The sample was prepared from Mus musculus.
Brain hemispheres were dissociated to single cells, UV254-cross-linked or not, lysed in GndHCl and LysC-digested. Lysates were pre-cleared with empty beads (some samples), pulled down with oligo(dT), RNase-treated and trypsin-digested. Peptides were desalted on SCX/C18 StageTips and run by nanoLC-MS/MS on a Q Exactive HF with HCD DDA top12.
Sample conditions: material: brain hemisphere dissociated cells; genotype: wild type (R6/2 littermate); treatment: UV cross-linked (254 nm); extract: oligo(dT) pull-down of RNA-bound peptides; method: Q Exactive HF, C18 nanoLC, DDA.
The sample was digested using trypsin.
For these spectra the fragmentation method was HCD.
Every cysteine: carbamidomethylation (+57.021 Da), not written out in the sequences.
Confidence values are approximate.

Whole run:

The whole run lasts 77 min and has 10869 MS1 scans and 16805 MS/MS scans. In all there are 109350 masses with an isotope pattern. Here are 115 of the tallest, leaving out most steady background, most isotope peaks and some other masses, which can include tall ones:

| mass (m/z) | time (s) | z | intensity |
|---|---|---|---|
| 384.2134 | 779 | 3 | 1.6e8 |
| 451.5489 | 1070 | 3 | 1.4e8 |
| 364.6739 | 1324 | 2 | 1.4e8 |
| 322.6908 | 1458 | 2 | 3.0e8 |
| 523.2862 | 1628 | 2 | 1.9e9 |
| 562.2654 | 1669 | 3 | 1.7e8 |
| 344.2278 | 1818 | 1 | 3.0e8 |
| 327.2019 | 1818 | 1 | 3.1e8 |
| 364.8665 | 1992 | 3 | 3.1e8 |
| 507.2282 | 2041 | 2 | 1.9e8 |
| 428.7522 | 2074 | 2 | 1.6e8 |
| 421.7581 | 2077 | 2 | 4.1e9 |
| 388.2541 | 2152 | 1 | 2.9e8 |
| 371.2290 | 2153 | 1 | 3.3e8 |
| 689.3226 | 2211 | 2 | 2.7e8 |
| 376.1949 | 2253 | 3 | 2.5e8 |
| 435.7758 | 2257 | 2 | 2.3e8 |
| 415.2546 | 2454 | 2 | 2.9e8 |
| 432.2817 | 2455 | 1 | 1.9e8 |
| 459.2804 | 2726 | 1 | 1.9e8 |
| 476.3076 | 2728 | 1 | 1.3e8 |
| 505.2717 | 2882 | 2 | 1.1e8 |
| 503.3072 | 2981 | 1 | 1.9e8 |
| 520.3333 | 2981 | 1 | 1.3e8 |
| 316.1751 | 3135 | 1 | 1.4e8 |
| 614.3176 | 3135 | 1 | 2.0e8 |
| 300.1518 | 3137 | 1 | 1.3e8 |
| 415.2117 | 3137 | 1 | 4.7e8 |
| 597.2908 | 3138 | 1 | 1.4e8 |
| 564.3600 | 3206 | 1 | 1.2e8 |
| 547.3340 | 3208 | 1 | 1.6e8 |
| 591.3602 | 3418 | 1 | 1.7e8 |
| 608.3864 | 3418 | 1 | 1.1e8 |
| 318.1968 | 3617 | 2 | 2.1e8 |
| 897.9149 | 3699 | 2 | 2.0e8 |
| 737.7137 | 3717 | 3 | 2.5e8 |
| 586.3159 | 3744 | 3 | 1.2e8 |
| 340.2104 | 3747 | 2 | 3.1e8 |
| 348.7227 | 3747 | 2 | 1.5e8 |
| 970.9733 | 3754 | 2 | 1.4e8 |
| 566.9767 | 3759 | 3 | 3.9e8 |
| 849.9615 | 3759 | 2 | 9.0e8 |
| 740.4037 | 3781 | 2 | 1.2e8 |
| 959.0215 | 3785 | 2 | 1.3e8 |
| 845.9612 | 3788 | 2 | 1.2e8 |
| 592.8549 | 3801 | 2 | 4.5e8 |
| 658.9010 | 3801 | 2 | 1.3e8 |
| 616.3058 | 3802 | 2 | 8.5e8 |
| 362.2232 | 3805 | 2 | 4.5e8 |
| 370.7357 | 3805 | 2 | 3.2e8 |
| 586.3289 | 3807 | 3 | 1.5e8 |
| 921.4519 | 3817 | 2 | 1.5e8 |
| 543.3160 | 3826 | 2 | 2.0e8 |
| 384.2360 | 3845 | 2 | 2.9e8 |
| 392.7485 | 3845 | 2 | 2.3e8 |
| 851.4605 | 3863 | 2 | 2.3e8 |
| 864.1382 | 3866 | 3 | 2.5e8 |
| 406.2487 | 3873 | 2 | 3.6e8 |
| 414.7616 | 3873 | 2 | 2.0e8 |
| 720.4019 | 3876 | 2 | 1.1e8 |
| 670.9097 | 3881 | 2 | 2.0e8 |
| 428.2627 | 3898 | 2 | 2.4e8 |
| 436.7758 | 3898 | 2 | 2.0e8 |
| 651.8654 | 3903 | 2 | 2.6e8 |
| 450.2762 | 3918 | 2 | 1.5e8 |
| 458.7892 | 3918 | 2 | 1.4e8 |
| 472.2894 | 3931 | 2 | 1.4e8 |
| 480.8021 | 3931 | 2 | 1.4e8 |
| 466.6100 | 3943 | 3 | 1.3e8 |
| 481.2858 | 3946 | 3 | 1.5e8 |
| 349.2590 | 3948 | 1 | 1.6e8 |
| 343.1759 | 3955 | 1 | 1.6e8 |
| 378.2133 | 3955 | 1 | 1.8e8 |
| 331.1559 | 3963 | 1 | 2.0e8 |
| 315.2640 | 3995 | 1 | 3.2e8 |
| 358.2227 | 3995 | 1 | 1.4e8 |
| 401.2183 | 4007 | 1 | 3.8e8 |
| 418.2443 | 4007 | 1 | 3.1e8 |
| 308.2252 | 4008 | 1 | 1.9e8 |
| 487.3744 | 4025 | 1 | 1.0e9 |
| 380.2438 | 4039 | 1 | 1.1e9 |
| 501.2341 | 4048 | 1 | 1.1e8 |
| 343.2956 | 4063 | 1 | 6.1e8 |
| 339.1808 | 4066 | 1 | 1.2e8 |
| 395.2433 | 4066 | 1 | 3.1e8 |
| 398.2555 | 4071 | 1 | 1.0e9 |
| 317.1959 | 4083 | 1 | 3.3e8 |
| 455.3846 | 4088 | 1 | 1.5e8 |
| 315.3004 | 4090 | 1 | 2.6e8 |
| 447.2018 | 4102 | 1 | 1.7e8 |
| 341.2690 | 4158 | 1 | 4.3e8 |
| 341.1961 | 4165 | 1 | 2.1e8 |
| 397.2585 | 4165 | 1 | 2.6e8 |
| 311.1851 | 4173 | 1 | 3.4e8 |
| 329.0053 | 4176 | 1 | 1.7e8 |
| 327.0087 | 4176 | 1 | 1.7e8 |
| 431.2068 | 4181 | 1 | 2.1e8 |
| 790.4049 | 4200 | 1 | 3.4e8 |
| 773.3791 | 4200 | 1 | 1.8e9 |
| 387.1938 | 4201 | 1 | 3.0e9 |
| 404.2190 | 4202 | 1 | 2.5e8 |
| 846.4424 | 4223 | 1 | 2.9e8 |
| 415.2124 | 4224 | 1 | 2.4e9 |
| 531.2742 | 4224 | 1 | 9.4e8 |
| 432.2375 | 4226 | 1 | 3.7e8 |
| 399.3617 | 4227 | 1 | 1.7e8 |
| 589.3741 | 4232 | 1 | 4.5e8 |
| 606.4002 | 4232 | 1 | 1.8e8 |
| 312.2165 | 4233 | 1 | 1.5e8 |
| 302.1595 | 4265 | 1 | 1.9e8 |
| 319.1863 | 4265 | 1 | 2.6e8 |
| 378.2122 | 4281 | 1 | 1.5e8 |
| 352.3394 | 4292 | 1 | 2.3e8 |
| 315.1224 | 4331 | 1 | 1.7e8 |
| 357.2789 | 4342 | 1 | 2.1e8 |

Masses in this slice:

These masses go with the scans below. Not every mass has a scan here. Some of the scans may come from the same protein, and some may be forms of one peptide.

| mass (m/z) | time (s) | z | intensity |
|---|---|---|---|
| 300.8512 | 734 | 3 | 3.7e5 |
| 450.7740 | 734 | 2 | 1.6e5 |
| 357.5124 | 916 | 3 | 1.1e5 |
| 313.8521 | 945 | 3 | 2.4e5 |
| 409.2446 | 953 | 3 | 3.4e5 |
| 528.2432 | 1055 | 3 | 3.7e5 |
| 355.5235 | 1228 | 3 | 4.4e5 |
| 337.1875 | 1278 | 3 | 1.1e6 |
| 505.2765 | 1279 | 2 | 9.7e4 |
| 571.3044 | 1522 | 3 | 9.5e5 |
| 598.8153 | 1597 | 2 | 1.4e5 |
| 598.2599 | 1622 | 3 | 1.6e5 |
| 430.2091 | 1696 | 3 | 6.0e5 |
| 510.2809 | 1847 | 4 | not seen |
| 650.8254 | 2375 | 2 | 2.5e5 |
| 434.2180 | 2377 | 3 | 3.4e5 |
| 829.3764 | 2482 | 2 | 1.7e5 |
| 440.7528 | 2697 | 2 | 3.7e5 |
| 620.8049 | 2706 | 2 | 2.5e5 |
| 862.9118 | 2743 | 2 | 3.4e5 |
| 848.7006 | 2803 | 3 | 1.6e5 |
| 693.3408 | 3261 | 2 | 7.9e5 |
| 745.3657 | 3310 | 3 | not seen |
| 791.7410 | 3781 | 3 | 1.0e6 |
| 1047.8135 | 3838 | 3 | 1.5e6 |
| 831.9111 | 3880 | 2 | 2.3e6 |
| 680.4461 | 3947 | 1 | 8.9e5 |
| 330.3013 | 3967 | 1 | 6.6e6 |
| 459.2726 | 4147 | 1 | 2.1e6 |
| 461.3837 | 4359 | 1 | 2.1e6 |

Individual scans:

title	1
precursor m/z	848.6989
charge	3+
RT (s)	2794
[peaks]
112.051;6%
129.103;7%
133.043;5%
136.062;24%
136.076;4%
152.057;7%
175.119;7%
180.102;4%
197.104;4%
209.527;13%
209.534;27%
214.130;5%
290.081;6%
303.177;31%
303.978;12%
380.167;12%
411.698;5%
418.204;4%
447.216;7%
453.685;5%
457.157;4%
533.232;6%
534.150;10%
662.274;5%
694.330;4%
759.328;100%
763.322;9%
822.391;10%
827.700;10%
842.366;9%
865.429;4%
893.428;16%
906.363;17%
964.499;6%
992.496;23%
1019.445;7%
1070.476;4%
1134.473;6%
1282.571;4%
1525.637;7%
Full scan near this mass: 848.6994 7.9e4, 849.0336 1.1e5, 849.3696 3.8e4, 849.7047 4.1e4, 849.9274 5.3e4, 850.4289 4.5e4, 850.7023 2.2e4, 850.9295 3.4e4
Possible peptides:
1. GRPYGYQAVCEEDLM(+15.99)PEDDQR | high
Protein: Putative RNA-binding protein 15B (Rbm15b, Q6PHZ5)
Fragment assignments: 133.043 -> Imm-C(cam), 136.076 -> Imm-Y, 175.119 -> y1, 197.104 -> b2-NH3, 214.130 -> b2, 290.081 -> int. CE, 303.177 -> y2, 380.167 -> y6^2, 411.698 -> b7^2, 418.204 -> y3, 447.216 -> b8^2, 453.685 -> y7^2, 457.157 -> int. PEDD, 533.232 -> y4, 534.150 -> int. CEED, 662.274 -> y5, 694.330 -> b6, 759.328 -> y6, 763.322 -> b13^2, 822.391 -> b7, 842.366 -> y7-CH4SO, 865.429 -> a8, 893.428 -> b8, 906.363 -> y7, 964.499 -> a9, 992.496 -> b9, 1019.445 -> y8, 1070.476 -> y9-CH4SO, 1134.473 -> y9, 1525.637 -> b13

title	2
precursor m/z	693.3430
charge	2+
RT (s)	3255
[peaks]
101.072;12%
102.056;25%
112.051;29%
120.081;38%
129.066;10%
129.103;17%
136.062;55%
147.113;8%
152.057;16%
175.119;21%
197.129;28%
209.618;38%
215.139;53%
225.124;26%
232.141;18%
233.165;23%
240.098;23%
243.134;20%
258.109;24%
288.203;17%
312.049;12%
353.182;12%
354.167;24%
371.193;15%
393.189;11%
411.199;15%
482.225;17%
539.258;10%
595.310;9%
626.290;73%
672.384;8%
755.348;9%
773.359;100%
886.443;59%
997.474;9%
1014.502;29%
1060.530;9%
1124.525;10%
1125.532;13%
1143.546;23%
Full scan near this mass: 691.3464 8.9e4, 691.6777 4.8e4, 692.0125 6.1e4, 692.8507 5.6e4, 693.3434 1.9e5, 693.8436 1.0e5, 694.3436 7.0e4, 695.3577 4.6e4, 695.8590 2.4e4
Possible peptides:
1. FLGTTDM(+15.99)SIDLR selected as M+1 | low
2. KNHEEEM(+15.99)LALR | very low
Protein: NACHT and WD repeat domain-containing protein 2 (Nwd2, Q6P5U7), if the peptide is right
Fragment assignments for the first candidate: 120.081 -> Imm-F, 175.119 -> y1, 233.165 -> a2, 288.203 -> y2, 1060.530 -> y10-CH4SO, 1124.525 -> y10, 1125.532 -> y10 isotope

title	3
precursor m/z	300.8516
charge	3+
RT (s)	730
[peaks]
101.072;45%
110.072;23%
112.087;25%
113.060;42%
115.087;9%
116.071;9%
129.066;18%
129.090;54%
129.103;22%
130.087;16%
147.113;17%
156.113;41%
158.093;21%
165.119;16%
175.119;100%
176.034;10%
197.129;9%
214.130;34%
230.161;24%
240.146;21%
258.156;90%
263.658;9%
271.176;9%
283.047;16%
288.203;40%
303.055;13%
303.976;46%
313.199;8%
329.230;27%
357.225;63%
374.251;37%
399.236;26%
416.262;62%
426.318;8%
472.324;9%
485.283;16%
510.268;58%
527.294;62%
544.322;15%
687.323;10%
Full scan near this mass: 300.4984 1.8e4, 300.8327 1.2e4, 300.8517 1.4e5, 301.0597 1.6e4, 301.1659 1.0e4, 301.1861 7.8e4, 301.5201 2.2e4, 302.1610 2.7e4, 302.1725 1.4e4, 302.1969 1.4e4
Possible peptides:
1. RTVQQLR | high
Protein: Guanine nucleotide-binding protein G(I)/G(S)/G(O) subunit gamma-12 (Gng12, Q9DAS9) (or a close relative)
Fragment assignments: 101.072 -> Imm-Q, 112.087 -> Imm-R-NH3, 158.093 -> y1-NH3, 175.119 -> y1, 230.161 -> a2, 240.146 -> b2-H2O, 258.156 -> b2, 271.176 -> y2-NH3, 288.203 -> y2, 329.230 -> a3, 357.225 -> b3, 399.236 -> y3-NH3, 416.262 -> y3, 485.283 -> b4, 527.294 -> y4-NH3, 544.322 -> y4

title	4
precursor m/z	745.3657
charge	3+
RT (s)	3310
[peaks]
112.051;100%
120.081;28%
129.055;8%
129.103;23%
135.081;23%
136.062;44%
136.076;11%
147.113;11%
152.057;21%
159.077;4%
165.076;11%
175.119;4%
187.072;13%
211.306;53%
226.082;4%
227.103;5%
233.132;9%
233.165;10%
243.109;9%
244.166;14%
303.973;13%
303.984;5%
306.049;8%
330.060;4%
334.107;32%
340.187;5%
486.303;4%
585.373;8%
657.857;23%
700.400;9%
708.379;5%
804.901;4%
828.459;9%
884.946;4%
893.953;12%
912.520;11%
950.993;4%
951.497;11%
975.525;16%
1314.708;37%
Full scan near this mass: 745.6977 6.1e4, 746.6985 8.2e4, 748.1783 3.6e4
Possible peptides:
1. DAM(+15.99)LENQTPELFQDVNKPK selected as M+1 | fairly high
Protein: Fatty acid synthase (Fasn, P19096)
Fragment assignments: 120.081 -> Imm-F, 129.103 -> y1-H2O, 147.113 -> y1, 159.077 -> a2, 187.072 -> b2, 244.166 -> y2, 334.107 -> b3, 340.187 -> int. PEL, 486.303 -> y4, 585.373 -> y5, 657.857 -> y11^2, 700.400 -> y6, 708.379 -> y12^2, 828.459 -> y7, 884.946 -> y15-H2O^2, 893.953 -> y15^2, 975.525 -> y8, 1314.708 -> y11

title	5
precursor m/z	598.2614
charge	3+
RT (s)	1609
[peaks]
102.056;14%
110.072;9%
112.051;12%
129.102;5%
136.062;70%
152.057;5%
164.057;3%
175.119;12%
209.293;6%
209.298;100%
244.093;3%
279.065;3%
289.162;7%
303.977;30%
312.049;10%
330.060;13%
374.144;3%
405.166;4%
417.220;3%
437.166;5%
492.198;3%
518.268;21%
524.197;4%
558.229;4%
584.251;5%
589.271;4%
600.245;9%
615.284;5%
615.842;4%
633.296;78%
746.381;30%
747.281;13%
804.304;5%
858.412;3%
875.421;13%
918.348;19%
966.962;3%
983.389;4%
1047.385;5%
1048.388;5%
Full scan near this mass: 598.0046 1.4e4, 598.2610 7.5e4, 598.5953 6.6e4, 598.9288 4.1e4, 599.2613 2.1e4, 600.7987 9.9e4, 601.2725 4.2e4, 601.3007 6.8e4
Possible peptides:
1. HM(+31.99)ALDM(+15.99)GNEIDTQNR | fairly high
Protein: Synaptosomal-associated protein 25 (Snap25, P60879)
Fragment assignments: 102.056 -> Imm-E, 110.072 -> Imm-H, 175.119 -> y1, 244.093 -> int. NE, 289.162 -> y2, 374.144 -> b6^2, 417.220 -> y3, 518.268 -> y4, 524.197 -> b9^2, 600.245 -> b5, 615.284 -> y5-H2O, 633.296 -> y5, 746.381 -> y6, 747.281 -> b6, 804.304 -> b7, 875.421 -> y7, 918.348 -> b8, 983.389 -> b9-CH4SO, 1047.385 -> b9, 1048.388 -> b9 isotope

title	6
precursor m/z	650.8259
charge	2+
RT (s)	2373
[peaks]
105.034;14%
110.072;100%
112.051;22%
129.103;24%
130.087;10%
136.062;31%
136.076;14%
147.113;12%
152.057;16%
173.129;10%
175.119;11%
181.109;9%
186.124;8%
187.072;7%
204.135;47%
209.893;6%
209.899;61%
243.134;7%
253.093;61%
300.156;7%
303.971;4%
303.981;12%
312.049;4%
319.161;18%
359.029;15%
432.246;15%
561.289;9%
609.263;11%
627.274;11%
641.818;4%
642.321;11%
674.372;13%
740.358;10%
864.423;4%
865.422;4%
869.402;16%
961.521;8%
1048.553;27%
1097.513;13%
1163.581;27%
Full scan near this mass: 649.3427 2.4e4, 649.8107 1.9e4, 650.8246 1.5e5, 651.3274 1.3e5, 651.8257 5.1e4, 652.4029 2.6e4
Possible peptides:
1. HDSSSILELDGK | high
Protein: Membrane-associated phosphatidylinositol transfer protein 2 (Pitpnm2, Q6ZPQ6)
Fragment assignments: 110.072 -> Imm-H, 129.103 -> y1-H2O, 130.087 -> y1-NH3, 147.113 -> y1, 186.124 -> y2-H2O, 204.135 -> y2, 243.134 -> int. LE, 253.093 -> b2, 319.161 -> y3, 432.246 -> y4, 561.289 -> y5, 609.263 -> b6-H2O, 627.274 -> b6, 641.818 -> parent-H2O^2, 674.372 -> y6, 740.358 -> b7, 869.402 -> b8, 961.521 -> y9, 1048.553 -> y10, 1097.513 -> b10, 1163.581 -> y11

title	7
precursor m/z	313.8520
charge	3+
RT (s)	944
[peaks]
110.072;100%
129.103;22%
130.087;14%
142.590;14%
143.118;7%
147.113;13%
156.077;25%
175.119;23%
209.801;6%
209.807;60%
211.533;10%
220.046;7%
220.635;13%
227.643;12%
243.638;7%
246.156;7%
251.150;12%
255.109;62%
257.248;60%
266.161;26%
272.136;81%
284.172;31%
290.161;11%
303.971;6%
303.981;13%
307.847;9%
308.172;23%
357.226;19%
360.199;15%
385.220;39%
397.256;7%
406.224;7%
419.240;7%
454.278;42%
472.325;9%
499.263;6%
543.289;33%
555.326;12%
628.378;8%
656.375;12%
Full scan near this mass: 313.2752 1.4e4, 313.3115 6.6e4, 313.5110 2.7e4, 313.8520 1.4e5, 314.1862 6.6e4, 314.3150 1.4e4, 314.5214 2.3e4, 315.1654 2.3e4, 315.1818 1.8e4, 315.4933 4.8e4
Possible peptides:
1. DRLTGLHK | high
Protein: CUGBP Elav-like family member 6 (Celf6, Q7TN33)
Fragment assignments: 110.072 -> Imm-H, 129.103 -> y1-H2O, 130.087 -> y1-NH3, 142.590 -> y2^2, 147.113 -> y1, 227.643 -> y4^2, 243.638 -> b4^2, 251.150 -> int. LH, 255.109 -> b2-NH3, 266.161 -> y2-H2O, 272.136 -> b2, 284.172 -> y2, 307.847 -> parent-H2O^3, 308.172 -> parent-NH3^3, 357.226 -> a3, 385.220 -> b3, 397.256 -> y3, 454.278 -> y4, 543.289 -> b5, 555.326 -> y5, 628.378 -> a6, 656.375 -> b6

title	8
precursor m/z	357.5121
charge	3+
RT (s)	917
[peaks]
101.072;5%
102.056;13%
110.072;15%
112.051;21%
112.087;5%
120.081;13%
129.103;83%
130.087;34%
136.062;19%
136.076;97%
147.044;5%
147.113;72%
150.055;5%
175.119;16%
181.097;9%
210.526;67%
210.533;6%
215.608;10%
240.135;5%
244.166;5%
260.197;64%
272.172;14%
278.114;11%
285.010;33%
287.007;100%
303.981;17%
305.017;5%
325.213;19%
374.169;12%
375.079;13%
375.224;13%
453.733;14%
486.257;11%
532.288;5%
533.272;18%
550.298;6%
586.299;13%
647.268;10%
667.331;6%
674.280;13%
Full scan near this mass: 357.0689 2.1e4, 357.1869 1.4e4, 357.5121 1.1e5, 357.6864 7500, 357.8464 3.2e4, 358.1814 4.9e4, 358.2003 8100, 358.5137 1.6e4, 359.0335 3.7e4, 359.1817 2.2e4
Possible peptides:
1. M(+15.99)QKYEDIK | high
Protein: Neuronal membrane glycoprotein M6-a (Gpm6a, P35802)
Fragment assignments: 101.072 -> Imm-Q, 102.056 -> Imm-E, 129.103 -> y1-H2O, 130.087 -> y1-NH3, 136.076 -> Imm-Y, 147.113 -> y1, 260.197 -> y2, 375.224 -> y3, 453.733 -> y7-NH3^2, 486.257 -> y4-H2O, 667.331 -> y5

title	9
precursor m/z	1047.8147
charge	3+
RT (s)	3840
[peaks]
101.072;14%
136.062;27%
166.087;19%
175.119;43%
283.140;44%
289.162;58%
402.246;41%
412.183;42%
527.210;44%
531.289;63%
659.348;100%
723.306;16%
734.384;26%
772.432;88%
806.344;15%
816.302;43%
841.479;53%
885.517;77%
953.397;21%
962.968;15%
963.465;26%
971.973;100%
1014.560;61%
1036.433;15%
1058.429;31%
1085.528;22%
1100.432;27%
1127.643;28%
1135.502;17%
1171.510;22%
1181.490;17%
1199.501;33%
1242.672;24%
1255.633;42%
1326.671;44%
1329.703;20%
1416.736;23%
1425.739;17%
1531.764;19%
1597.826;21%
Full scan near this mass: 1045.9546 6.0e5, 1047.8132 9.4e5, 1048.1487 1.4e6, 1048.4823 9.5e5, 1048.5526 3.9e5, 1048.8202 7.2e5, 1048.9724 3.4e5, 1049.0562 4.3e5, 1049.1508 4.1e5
Possible peptides:
1. VMSEM(+31.99)LTEM(+15.99)VPGQEDSSDLELLQELNR | low
2. VM(+31.99)SEMLTEM(+15.99)VPGQEDSSDLELLQELNR | very low
Protein: TOM1-like protein 2 (Tom1l2, Q5SRX1)
Fragment assignments for the first candidate: 101.072 -> Imm-Q, 175.119 -> y1, 283.140 -> int. PGQ, 289.162 -> y2, 402.246 -> y3, 412.183 -> int. PGQE, 527.210 -> int. PGQED, 531.289 -> y4, 659.348 -> y5, 723.306 -> b6, 772.432 -> y6, 806.344 -> b7-H2O, 885.517 -> y7, 953.397 -> b8, 962.968 -> y17-H2O^2, 963.465 -> y17-NH3^2, 971.973 -> y17^2, 1014.560 -> y8, 1036.433 -> b9-CH4SO, 1100.432 -> b9, 1127.643 -> y9, 1135.502 -> b10-CH4SO, 1171.510 -> a10, 1181.490 -> b10-H2O, 1199.501 -> b10, 1242.672 -> y10, 1329.703 -> y11, 1416.736 -> y12, 1531.764 -> y13

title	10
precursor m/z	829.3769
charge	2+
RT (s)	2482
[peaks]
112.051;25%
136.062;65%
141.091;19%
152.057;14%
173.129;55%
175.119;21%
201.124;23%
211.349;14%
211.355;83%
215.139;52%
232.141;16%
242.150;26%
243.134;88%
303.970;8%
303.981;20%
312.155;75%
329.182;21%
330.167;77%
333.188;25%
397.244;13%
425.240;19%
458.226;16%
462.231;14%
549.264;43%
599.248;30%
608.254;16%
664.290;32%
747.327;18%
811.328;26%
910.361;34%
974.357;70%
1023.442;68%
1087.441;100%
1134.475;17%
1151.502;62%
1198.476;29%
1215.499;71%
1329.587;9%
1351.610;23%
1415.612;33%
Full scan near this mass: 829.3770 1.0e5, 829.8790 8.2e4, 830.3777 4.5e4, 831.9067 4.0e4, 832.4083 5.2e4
Possible peptides:
1. IESIQLM(+31.99)M(+15.99)DSETGR | fairly high
Protein: RNA-binding protein 39 (Rbm39, Q8VH51)
Fragment assignments: 173.129 -> int. SI-CO, 175.119 -> y1, 201.124 -> int. SI, 215.139 -> a2, 232.141 -> y2, 242.150 -> int. IQ, 243.134 -> b2, 312.155 -> b3-H2O, 329.182 -> int. SIQ, 330.167 -> b3, 333.188 -> y3, 425.240 -> b4-H2O, 458.226 -> int. ESIQ, 462.231 -> y4, 549.264 -> y5, 599.248 -> y10-H2O^2, 608.254 -> y10^2, 664.290 -> y6, 747.327 -> y7-CH4SO, 811.328 -> y7, 910.361 -> y8-CH4SO, 974.357 -> y8, 1023.442 -> y9-CH4SO, 1087.441 -> y9, 1151.502 -> y10-CH4SO, 1198.476 -> y10-NH3, 1215.499 -> y10, 1351.610 -> y12-CH4SO, 1415.612 -> y12

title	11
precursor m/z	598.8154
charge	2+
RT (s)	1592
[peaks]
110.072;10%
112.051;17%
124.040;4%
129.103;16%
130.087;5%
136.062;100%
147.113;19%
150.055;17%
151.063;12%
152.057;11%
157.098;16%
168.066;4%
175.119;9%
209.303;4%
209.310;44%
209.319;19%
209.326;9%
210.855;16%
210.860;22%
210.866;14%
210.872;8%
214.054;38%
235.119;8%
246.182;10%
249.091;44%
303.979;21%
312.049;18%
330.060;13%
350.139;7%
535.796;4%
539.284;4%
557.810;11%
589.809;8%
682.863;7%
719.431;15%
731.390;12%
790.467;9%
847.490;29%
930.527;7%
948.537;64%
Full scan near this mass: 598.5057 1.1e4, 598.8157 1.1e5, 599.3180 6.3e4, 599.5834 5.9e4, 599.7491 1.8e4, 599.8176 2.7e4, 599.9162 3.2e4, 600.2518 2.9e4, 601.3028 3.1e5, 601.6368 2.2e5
Possible peptides:
1. TM(+15.99)TGASSSLVVK | high
Protein: CUGBP Elav-like family member 6 (Celf6, Q7TN33)
Fragment assignments: 129.103 -> y1-H2O, 130.087 -> y1-NH3, 147.113 -> y1, 246.182 -> y2, 249.091 -> b2, 350.139 -> b3, 539.284 -> y11-H2O^2, 589.809 -> parent-H2O^2, 719.431 -> y7, 790.467 -> y8, 847.490 -> y9, 930.527 -> y10-H2O, 948.537 -> y10

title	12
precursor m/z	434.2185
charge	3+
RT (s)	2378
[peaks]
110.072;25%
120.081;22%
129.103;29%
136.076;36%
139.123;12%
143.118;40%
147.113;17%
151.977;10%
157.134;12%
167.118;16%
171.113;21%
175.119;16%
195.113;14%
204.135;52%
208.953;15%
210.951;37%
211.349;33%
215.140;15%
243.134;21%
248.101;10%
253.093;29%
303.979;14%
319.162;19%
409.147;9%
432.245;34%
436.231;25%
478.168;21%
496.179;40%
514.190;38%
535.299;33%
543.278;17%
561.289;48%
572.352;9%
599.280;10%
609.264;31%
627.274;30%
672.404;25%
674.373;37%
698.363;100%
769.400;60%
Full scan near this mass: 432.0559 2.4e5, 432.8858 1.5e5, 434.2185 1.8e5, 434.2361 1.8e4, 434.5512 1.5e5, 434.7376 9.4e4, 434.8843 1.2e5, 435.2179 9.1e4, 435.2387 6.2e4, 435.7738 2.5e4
The same neutral mass as scan 6, at another charge and at about the same time. Recurring here: scan 6's b2, b6, y1, y2, y3, y4, y5 and y6.
Possible peptides:
1. HDSSSILELDGK | high
Protein: Membrane-associated phosphatidylinositol transfer protein 2 (Pitpnm2, Q6ZPQ6)
Fragment assignments: 110.072 -> Imm-H, 129.103 -> y1-H2O, 147.113 -> y1, 204.135 -> y2, 253.093 -> b2, 319.162 -> y3, 409.147 -> b4-H2O, 432.245 -> y4, 496.179 -> b5-H2O, 514.190 -> b5, 543.278 -> y5-H2O, 561.289 -> y5, 599.280 -> a6, 609.264 -> b6-H2O, 627.274 -> b6, 674.373 -> y6

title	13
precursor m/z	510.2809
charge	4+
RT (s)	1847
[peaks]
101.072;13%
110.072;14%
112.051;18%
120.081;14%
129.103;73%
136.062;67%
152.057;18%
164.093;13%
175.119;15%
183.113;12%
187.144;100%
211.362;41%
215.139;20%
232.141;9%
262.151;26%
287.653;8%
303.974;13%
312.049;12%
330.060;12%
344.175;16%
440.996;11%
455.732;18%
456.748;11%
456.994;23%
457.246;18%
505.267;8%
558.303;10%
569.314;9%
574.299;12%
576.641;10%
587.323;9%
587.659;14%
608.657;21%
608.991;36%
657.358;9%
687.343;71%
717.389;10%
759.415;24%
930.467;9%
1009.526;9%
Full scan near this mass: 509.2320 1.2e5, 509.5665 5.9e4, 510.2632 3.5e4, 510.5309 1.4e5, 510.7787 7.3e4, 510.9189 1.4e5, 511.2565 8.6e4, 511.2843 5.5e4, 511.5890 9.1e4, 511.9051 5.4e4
Possible peptides:
1. TLPGM(+15.99)NRPIQVKPAASEGR | low
Protein: CUGBP Elav-like family member 6 (Celf6, Q7TN33), if the peptide is right
Fragment assignments: 101.072 -> Imm-Q, 175.119 -> y1, 187.144 -> a2, 215.139 -> b2, 232.141 -> y2, 344.175 -> y7^2, 456.748 -> y17^4, 456.994 -> y17^4 isotope, 457.246 -> y17^4 2nd isotope, 608.657 -> y17^3, 608.991 -> y17^3 isotope, 687.343 -> y7

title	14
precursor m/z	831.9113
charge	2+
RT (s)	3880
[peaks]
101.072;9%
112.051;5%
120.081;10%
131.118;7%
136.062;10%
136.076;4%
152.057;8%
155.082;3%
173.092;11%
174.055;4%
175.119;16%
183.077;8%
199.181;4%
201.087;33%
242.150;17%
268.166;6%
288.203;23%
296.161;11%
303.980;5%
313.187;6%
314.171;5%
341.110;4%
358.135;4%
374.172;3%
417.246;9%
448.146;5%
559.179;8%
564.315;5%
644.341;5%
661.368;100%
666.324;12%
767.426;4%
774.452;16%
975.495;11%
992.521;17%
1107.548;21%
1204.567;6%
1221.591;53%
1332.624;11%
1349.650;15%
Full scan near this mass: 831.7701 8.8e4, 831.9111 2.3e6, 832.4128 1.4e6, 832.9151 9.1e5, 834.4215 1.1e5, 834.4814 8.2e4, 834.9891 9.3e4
Possible peptides:
1. EALQNDW(+31.99)LPFELR | fairly high
Protein: UBX domain-containing protein 6 (Ubxn6, Q99PL6)
Fragment assignments: 101.072 -> Imm-Q, 120.081 -> Imm-F, 173.092 -> a2, 175.119 -> y1, 183.077 -> b2-H2O, 201.087 -> b2, 242.150 -> int. LQ, 288.203 -> y2, 296.161 -> b3-H2O, 313.187 -> int. ALQ, 314.171 -> b3, 358.135 -> int. QND, 374.172 -> int. PFE, 417.246 -> y3, 448.146 -> int. NDW(+31.99), 564.315 -> y4, 644.341 -> y5-NH3, 661.368 -> y5, 666.324 -> y10-H2O^2, 774.452 -> y6, 975.495 -> y7-NH3, 992.521 -> y7, 1107.548 -> y8, 1204.567 -> y9-NH3, 1221.591 -> y9, 1332.624 -> y10-NH3, 1349.650 -> y10

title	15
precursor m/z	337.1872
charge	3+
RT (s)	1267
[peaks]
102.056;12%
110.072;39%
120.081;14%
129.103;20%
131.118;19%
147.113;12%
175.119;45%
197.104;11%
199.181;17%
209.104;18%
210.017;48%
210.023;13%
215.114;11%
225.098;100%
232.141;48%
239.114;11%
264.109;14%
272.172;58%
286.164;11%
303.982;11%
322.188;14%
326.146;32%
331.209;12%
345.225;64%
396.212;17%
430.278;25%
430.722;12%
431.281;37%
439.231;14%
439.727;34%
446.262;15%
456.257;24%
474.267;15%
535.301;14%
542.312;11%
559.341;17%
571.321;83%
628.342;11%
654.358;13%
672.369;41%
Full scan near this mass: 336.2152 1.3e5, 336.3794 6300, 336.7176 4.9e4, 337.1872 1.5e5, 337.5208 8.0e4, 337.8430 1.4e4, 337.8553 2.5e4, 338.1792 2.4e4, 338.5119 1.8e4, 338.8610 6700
Possible peptides:
1. LSHTPELGR | high
Protein: Putative RNA-binding protein 15B (Rbm15b, Q6PHZ5)
Fragment assignments: 102.056 -> Imm-E, 110.072 -> Imm-H, 175.119 -> y1, 197.104 -> int. SH-CO, 215.114 -> y2-NH3, 225.098 -> int. SH, 232.141 -> y2, 239.114 -> int. HT, 286.164 -> y5^2, 326.146 -> int. SHT, 345.225 -> y3, 396.212 -> y7-H2O^2, 439.231 -> b4, 439.727 -> y8-H2O^2, 456.257 -> y4-H2O, 474.267 -> y4, 571.321 -> y5, 654.358 -> y6-H2O, 672.369 -> y6

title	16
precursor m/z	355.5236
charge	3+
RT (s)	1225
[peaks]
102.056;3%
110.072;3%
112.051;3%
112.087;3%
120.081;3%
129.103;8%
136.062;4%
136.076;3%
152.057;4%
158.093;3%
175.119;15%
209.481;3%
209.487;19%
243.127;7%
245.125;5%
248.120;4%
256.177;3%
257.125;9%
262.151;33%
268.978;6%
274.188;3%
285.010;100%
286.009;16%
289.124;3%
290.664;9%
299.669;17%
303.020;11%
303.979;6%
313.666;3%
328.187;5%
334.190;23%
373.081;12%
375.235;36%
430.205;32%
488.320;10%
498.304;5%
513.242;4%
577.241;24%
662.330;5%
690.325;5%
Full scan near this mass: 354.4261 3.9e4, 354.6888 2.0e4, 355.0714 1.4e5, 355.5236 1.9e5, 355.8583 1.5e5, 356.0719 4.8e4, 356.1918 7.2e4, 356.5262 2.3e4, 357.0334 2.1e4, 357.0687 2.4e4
Possible peptides:
1. ARSDM(+15.99)LLSR | high
Protein: Protein NipSnap homolog 2 (Nipsnap2, O55126)
Fragment assignments: 112.087 -> Imm-R-NH3, 158.093 -> b3^2, 175.119 -> y1, 245.125 -> y2-NH3, 262.151 -> y2, 289.124 -> b5^2, 334.190 -> parent-CH4SO^3, 375.235 -> y3, 430.205 -> b4, 488.320 -> y4, 513.242 -> b5-CH4SO, 577.241 -> b5, 662.330 -> a6, 690.325 -> b6

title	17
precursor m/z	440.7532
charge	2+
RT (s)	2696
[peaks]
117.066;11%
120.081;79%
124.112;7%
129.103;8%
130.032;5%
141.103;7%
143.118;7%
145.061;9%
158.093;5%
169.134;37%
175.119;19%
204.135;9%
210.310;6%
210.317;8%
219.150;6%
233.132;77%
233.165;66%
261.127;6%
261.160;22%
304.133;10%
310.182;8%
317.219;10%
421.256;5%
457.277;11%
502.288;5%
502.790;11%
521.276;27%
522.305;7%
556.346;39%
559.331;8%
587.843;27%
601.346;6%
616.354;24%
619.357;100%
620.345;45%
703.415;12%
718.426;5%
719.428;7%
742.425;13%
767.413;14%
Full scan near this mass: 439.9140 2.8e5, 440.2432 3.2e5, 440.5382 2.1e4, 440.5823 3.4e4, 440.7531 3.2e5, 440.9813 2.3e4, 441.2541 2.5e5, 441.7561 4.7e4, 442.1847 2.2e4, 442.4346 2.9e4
Possible peptides:
1. LFVGM(+15.99)LGK | high
Protein: CUGBP Elav-like family member 6 (Celf6, Q7TN33) (or a close relative)
Fragment assignments: 120.081 -> Imm-F, 129.103 -> y1-H2O, 204.135 -> y2, 233.165 -> a2, 261.160 -> b2, 304.133 -> int. VGM(+15.99), 317.219 -> y3, 457.277 -> y5-CH4SO, 521.276 -> y5, 556.346 -> y6-CH4SO, 620.345 -> y6, 703.415 -> y7-CH4SO, 767.413 -> y7

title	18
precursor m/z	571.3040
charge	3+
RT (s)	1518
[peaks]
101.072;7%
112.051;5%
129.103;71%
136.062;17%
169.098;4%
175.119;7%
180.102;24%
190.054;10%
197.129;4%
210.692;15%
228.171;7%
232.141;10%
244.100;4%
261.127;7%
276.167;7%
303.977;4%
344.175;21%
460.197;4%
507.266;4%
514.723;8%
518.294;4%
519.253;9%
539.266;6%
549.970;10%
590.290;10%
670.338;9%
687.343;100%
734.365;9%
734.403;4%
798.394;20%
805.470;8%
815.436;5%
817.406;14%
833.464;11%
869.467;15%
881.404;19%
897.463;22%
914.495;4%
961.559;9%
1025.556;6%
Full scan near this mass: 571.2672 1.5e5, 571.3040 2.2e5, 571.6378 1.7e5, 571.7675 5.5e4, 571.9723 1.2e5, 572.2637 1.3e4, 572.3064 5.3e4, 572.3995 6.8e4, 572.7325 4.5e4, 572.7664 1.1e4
Possible peptides:
1. (+42.01)-M(+15.99)NRPIQVKPAASEGR | high
Protein: CUGBP Elav-like family member 6 (Celf6, Q7TN33)
Fragment assignments: 101.072 -> Imm-Q, 169.098 -> int. PA, 175.119 -> y1, 190.054 -> b1, 228.171 -> int. VK, 232.141 -> y2, 344.175 -> y7^2, 460.197 -> b3, 519.253 -> y5, 549.970 -> parent-CH4SO^3, 590.290 -> y6, 670.338 -> b5, 687.343 -> y7, 798.394 -> b6, 815.436 -> y8, 833.464 -> b7-CH4SO, 869.467 -> a7, 897.463 -> b7, 961.559 -> b8-CH4SO, 1025.556 -> b8

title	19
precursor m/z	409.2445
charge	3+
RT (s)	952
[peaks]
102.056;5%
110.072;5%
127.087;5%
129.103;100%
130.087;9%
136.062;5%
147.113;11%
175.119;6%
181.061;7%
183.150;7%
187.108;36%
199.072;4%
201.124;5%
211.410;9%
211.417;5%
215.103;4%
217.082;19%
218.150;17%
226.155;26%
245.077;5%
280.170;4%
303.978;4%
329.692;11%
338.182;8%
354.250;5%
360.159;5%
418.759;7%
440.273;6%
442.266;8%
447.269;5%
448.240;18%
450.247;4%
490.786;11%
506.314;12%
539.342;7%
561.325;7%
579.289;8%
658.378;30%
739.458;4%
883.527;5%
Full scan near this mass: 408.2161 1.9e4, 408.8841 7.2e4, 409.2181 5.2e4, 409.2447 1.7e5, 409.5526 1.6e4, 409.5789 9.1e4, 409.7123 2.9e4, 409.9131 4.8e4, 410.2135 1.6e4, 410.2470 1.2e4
Possible peptides:
1. DVKPKPITEAK | high
Protein: Microtubule-associated protein 4 (Map4, P27546)
Fragment assignments: 102.056 -> Imm-E, 129.103 -> y1-H2O, 130.087 -> y1-NH3, 147.113 -> y1, 187.108 -> a2, 201.124 -> y2-NH3, 215.103 -> b2, 218.150 -> y2, 329.692 -> y6^2, 354.250 -> int. KPK, 440.273 -> b8^2, 442.266 -> y8^2, 448.240 -> y4, 506.314 -> y9^2, 561.325 -> y5, 658.378 -> y6, 883.527 -> y8

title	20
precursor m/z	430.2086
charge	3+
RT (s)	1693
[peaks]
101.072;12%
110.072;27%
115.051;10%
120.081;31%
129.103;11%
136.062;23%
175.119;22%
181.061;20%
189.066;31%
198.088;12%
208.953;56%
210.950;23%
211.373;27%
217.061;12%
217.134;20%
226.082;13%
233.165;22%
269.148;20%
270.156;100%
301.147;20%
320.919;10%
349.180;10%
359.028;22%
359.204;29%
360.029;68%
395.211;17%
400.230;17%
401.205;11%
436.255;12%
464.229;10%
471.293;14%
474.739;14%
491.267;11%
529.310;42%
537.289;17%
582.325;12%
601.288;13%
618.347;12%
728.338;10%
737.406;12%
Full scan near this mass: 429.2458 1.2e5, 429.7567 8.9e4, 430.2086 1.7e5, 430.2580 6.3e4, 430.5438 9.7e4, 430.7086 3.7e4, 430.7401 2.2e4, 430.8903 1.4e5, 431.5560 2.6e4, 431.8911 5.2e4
Possible peptides:
1. QDPFTVHM(+15.99)AAR | high
Protein: V-type proton ATPase subunit H (Atp6v1h, Q8BVE3)
Fragment assignments: 101.072 -> a1, 110.072 -> Imm-H, 120.081 -> Imm-F, 175.119 -> y1, 226.082 -> b2-H2O, 269.148 -> y5-CH4SO^2, 301.147 -> y5^2, 349.180 -> y9^3, 400.230 -> y4-CH4SO, 401.205 -> y7^2, 464.229 -> y4, 474.739 -> y8^2, 537.289 -> y5-CH4SO, 601.288 -> y5, 737.406 -> y7-CH4SO

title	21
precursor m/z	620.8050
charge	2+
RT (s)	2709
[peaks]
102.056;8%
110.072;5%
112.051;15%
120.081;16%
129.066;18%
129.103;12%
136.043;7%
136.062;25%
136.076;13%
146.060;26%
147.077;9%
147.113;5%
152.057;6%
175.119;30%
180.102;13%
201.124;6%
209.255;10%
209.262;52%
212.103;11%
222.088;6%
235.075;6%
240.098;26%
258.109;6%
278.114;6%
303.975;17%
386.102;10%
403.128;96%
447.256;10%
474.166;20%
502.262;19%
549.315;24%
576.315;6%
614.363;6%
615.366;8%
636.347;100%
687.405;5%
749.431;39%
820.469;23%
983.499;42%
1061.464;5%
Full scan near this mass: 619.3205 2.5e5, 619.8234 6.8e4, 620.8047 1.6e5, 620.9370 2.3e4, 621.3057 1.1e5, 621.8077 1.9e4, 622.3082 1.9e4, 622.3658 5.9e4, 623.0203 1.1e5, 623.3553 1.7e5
Possible peptides:
1. EQM(+31.99)AISGGFIR | fairly high
Protein: Synaptosomal-associated protein 25 (Snap25, P60879)
Fragment assignments: 102.056 -> a1, 120.081 -> Imm-F, 175.119 -> y1, 201.124 -> int. IS, 235.075 -> int. M(+31.99)A, 240.098 -> b2-H2O, 258.109 -> b2, 403.128 -> b3-H2O, 474.166 -> b4-H2O, 549.315 -> y5, 636.347 -> y6, 749.431 -> y7, 820.469 -> y8, 983.499 -> y9

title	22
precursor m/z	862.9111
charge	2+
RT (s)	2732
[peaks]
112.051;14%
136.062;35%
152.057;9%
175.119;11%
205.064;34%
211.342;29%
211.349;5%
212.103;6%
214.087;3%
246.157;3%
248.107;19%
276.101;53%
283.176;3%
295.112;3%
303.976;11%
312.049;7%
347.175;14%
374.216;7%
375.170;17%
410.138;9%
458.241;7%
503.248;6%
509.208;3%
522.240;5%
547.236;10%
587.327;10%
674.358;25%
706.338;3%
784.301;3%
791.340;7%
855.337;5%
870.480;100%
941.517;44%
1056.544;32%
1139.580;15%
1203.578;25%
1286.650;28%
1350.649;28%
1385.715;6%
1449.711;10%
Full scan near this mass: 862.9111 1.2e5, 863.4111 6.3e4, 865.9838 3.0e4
Possible peptides:
1. M(+15.99)GAVFM(+15.99)DAPVSGGVGAAR | high
Protein: 3-hydroxyisobutyrate dehydrogenase, mitochondrial (Hibadh, Q99L13)
Fragment assignments: 175.119 -> y1, 205.064 -> b2, 212.103 -> b3-CH4SO, 246.157 -> y2, 248.107 -> a3, 276.101 -> b3, 295.112 -> int. FM(+15.99), 347.175 -> a4, 374.216 -> y4, 375.170 -> b4, 410.138 -> int. FM(+15.99)D, 458.241 -> b5-CH4SO, 509.208 -> int. VFM(+15.99)D, 522.240 -> b5, 587.327 -> y7, 674.358 -> y8, 784.301 -> b7, 791.340 -> b8-CH4SO, 855.337 -> b8, 870.480 -> y10, 941.517 -> y11, 1056.544 -> y12, 1139.580 -> y13-CH4SO, 1203.578 -> y13, 1286.650 -> y14-CH4SO, 1350.649 -> y14, 1385.715 -> y15-CH4SO, 1449.711 -> y15

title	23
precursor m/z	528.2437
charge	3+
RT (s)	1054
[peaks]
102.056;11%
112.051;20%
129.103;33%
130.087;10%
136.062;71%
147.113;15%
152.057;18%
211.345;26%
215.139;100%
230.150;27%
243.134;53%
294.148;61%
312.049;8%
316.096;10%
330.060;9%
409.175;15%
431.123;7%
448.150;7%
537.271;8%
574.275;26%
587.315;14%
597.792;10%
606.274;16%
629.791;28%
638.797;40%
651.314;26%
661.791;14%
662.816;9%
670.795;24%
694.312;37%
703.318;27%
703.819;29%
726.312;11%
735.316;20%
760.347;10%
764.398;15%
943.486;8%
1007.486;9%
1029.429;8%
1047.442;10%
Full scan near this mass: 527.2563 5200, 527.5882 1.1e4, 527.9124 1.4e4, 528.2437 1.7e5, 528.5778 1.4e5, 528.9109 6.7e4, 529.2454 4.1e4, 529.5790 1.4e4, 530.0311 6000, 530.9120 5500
Possible peptides:
1. IEEGM(+15.99)DQINKDM(+15.99)K | high
Protein: Synaptosomal-associated protein 25 (Snap25, P60879)
Fragment assignments: 102.056 -> Imm-E, 129.103 -> y1-H2O, 130.087 -> y1-NH3, 147.113 -> y1, 215.139 -> a2, 230.150 -> y2-CH4SO, 243.134 -> b2, 294.148 -> y2, 409.175 -> y3, 448.150 -> int. GM(+15.99)DQ, 537.271 -> y4, 574.275 -> y10-CH4SO^2, 587.315 -> y5-CH4SO, 606.274 -> y10^2, 638.797 -> y11-CH4SO^2, 651.314 -> y5, 661.791 -> y11-H2O^2, 670.795 -> y11^2, 703.318 -> y12-CH4SO^2, 703.819 -> y12-CH4SO^2 isotope, 726.312 -> y12-H2O^2, 735.316 -> y12^2, 764.398 -> y6, 943.486 -> y8-CH4SO, 1007.486 -> y8, 1029.429 -> b9-NH3

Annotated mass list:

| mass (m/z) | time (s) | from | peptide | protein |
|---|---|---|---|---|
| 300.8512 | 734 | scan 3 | RTVQQLR | Gng12 (or a close relative) |
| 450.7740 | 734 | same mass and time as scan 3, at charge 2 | RTVQQLR | Gng12 (or a close relative) |
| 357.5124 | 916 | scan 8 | M(+15.99)QKYEDIK | Gpm6a |
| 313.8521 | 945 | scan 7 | DRLTGLHK | Celf6 |
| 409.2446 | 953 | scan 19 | DVKPKPITEAK | Map4 |
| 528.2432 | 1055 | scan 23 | IEEGM(+15.99)DQINKDM(+15.99)K | Snap25 |
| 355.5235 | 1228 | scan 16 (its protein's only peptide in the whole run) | ARSDM(+15.99)LLSR | Nipsnap2 (rests on one peptide) |
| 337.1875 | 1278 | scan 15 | LSHTPELGR | Rbm15b |
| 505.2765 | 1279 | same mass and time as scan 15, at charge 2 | LSHTPELGR | Rbm15b |
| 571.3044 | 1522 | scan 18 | (+42.01)-M(+15.99)NRPIQVKPAASEGR | Celf6 |
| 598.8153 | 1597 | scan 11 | TM(+15.99)TGASSSLVVK | Celf6 |
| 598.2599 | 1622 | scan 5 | HM(+31.99)ALDM(+15.99)GNEIDTQNR | Snap25 |
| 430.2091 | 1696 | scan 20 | QDPFTVHM(+15.99)AAR | Atp6v1h |
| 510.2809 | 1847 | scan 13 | TLPGM(+15.99)NRPIQVKPAASEGR (uncertain) | Celf6, if the peptide is right |
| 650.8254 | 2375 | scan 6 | HDSSSILELDGK | Pitpnm2 |
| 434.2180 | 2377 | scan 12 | HDSSSILELDGK | Pitpnm2 |
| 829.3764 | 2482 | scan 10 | IESIQLM(+31.99)M(+15.99)DSETGR | Rbm39 |
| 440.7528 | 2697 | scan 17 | LFVGM(+15.99)LGK | Celf6 (or a close relative) |
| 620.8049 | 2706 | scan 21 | EQM(+31.99)AISGGFIR | Snap25 |
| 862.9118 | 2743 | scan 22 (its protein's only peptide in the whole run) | M(+15.99)GAVFM(+15.99)DAPVSGGVGAAR | Hibadh (rests on one peptide) |
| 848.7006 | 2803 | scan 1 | GRPYGYQAVCEEDLM(+15.99)PEDDQR | Rbm15b |
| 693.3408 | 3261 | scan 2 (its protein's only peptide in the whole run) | FLGTTDM(+15.99)SIDLR selected as M+1 (only a guess) | Nwd2, if the peptide is right (rests on one peptide) |
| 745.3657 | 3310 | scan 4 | DAM(+15.99)LENQTPELFQDVNKPK selected as M+1 | Fasn |
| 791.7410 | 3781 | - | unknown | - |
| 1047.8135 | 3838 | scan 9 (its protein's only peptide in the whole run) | VMSEM(+31.99)LTEM(+15.99)VPGQEDSSDLELLQELNR (site uncertain) | Tom1l2 (rests on one peptide) |
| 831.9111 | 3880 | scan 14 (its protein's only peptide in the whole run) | EALQNDW(+31.99)LPFELR | Ubxn6 (rests on one peptide) |
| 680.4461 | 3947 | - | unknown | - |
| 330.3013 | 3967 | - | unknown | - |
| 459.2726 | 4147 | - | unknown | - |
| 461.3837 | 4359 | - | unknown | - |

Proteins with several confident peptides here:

- Scans 1 and 15: 2 peptides of Putative RNA-binding protein 15B (Rbm15b, Q6PHZ5). These scans cover residues 170-178 and 310-330 of its 887 residues.
- Scans 5, 21 and 23: 3 peptides of Synaptosomal-associated protein 25 (Snap25, P60879). These scans cover residues 60-72, 125-135 and 162-176 of its 206 residues.
- Scans 7, 11, 17 and 18: 4 peptides of CUGBP Elav-like family member 6 (Celf6, Q7TN33). These scans cover residues 80-87, 116-130, 136-143 and 199-210 of its 460 residues. 1 of the peptides could also come from a close relative. Scan 13 may belong here too.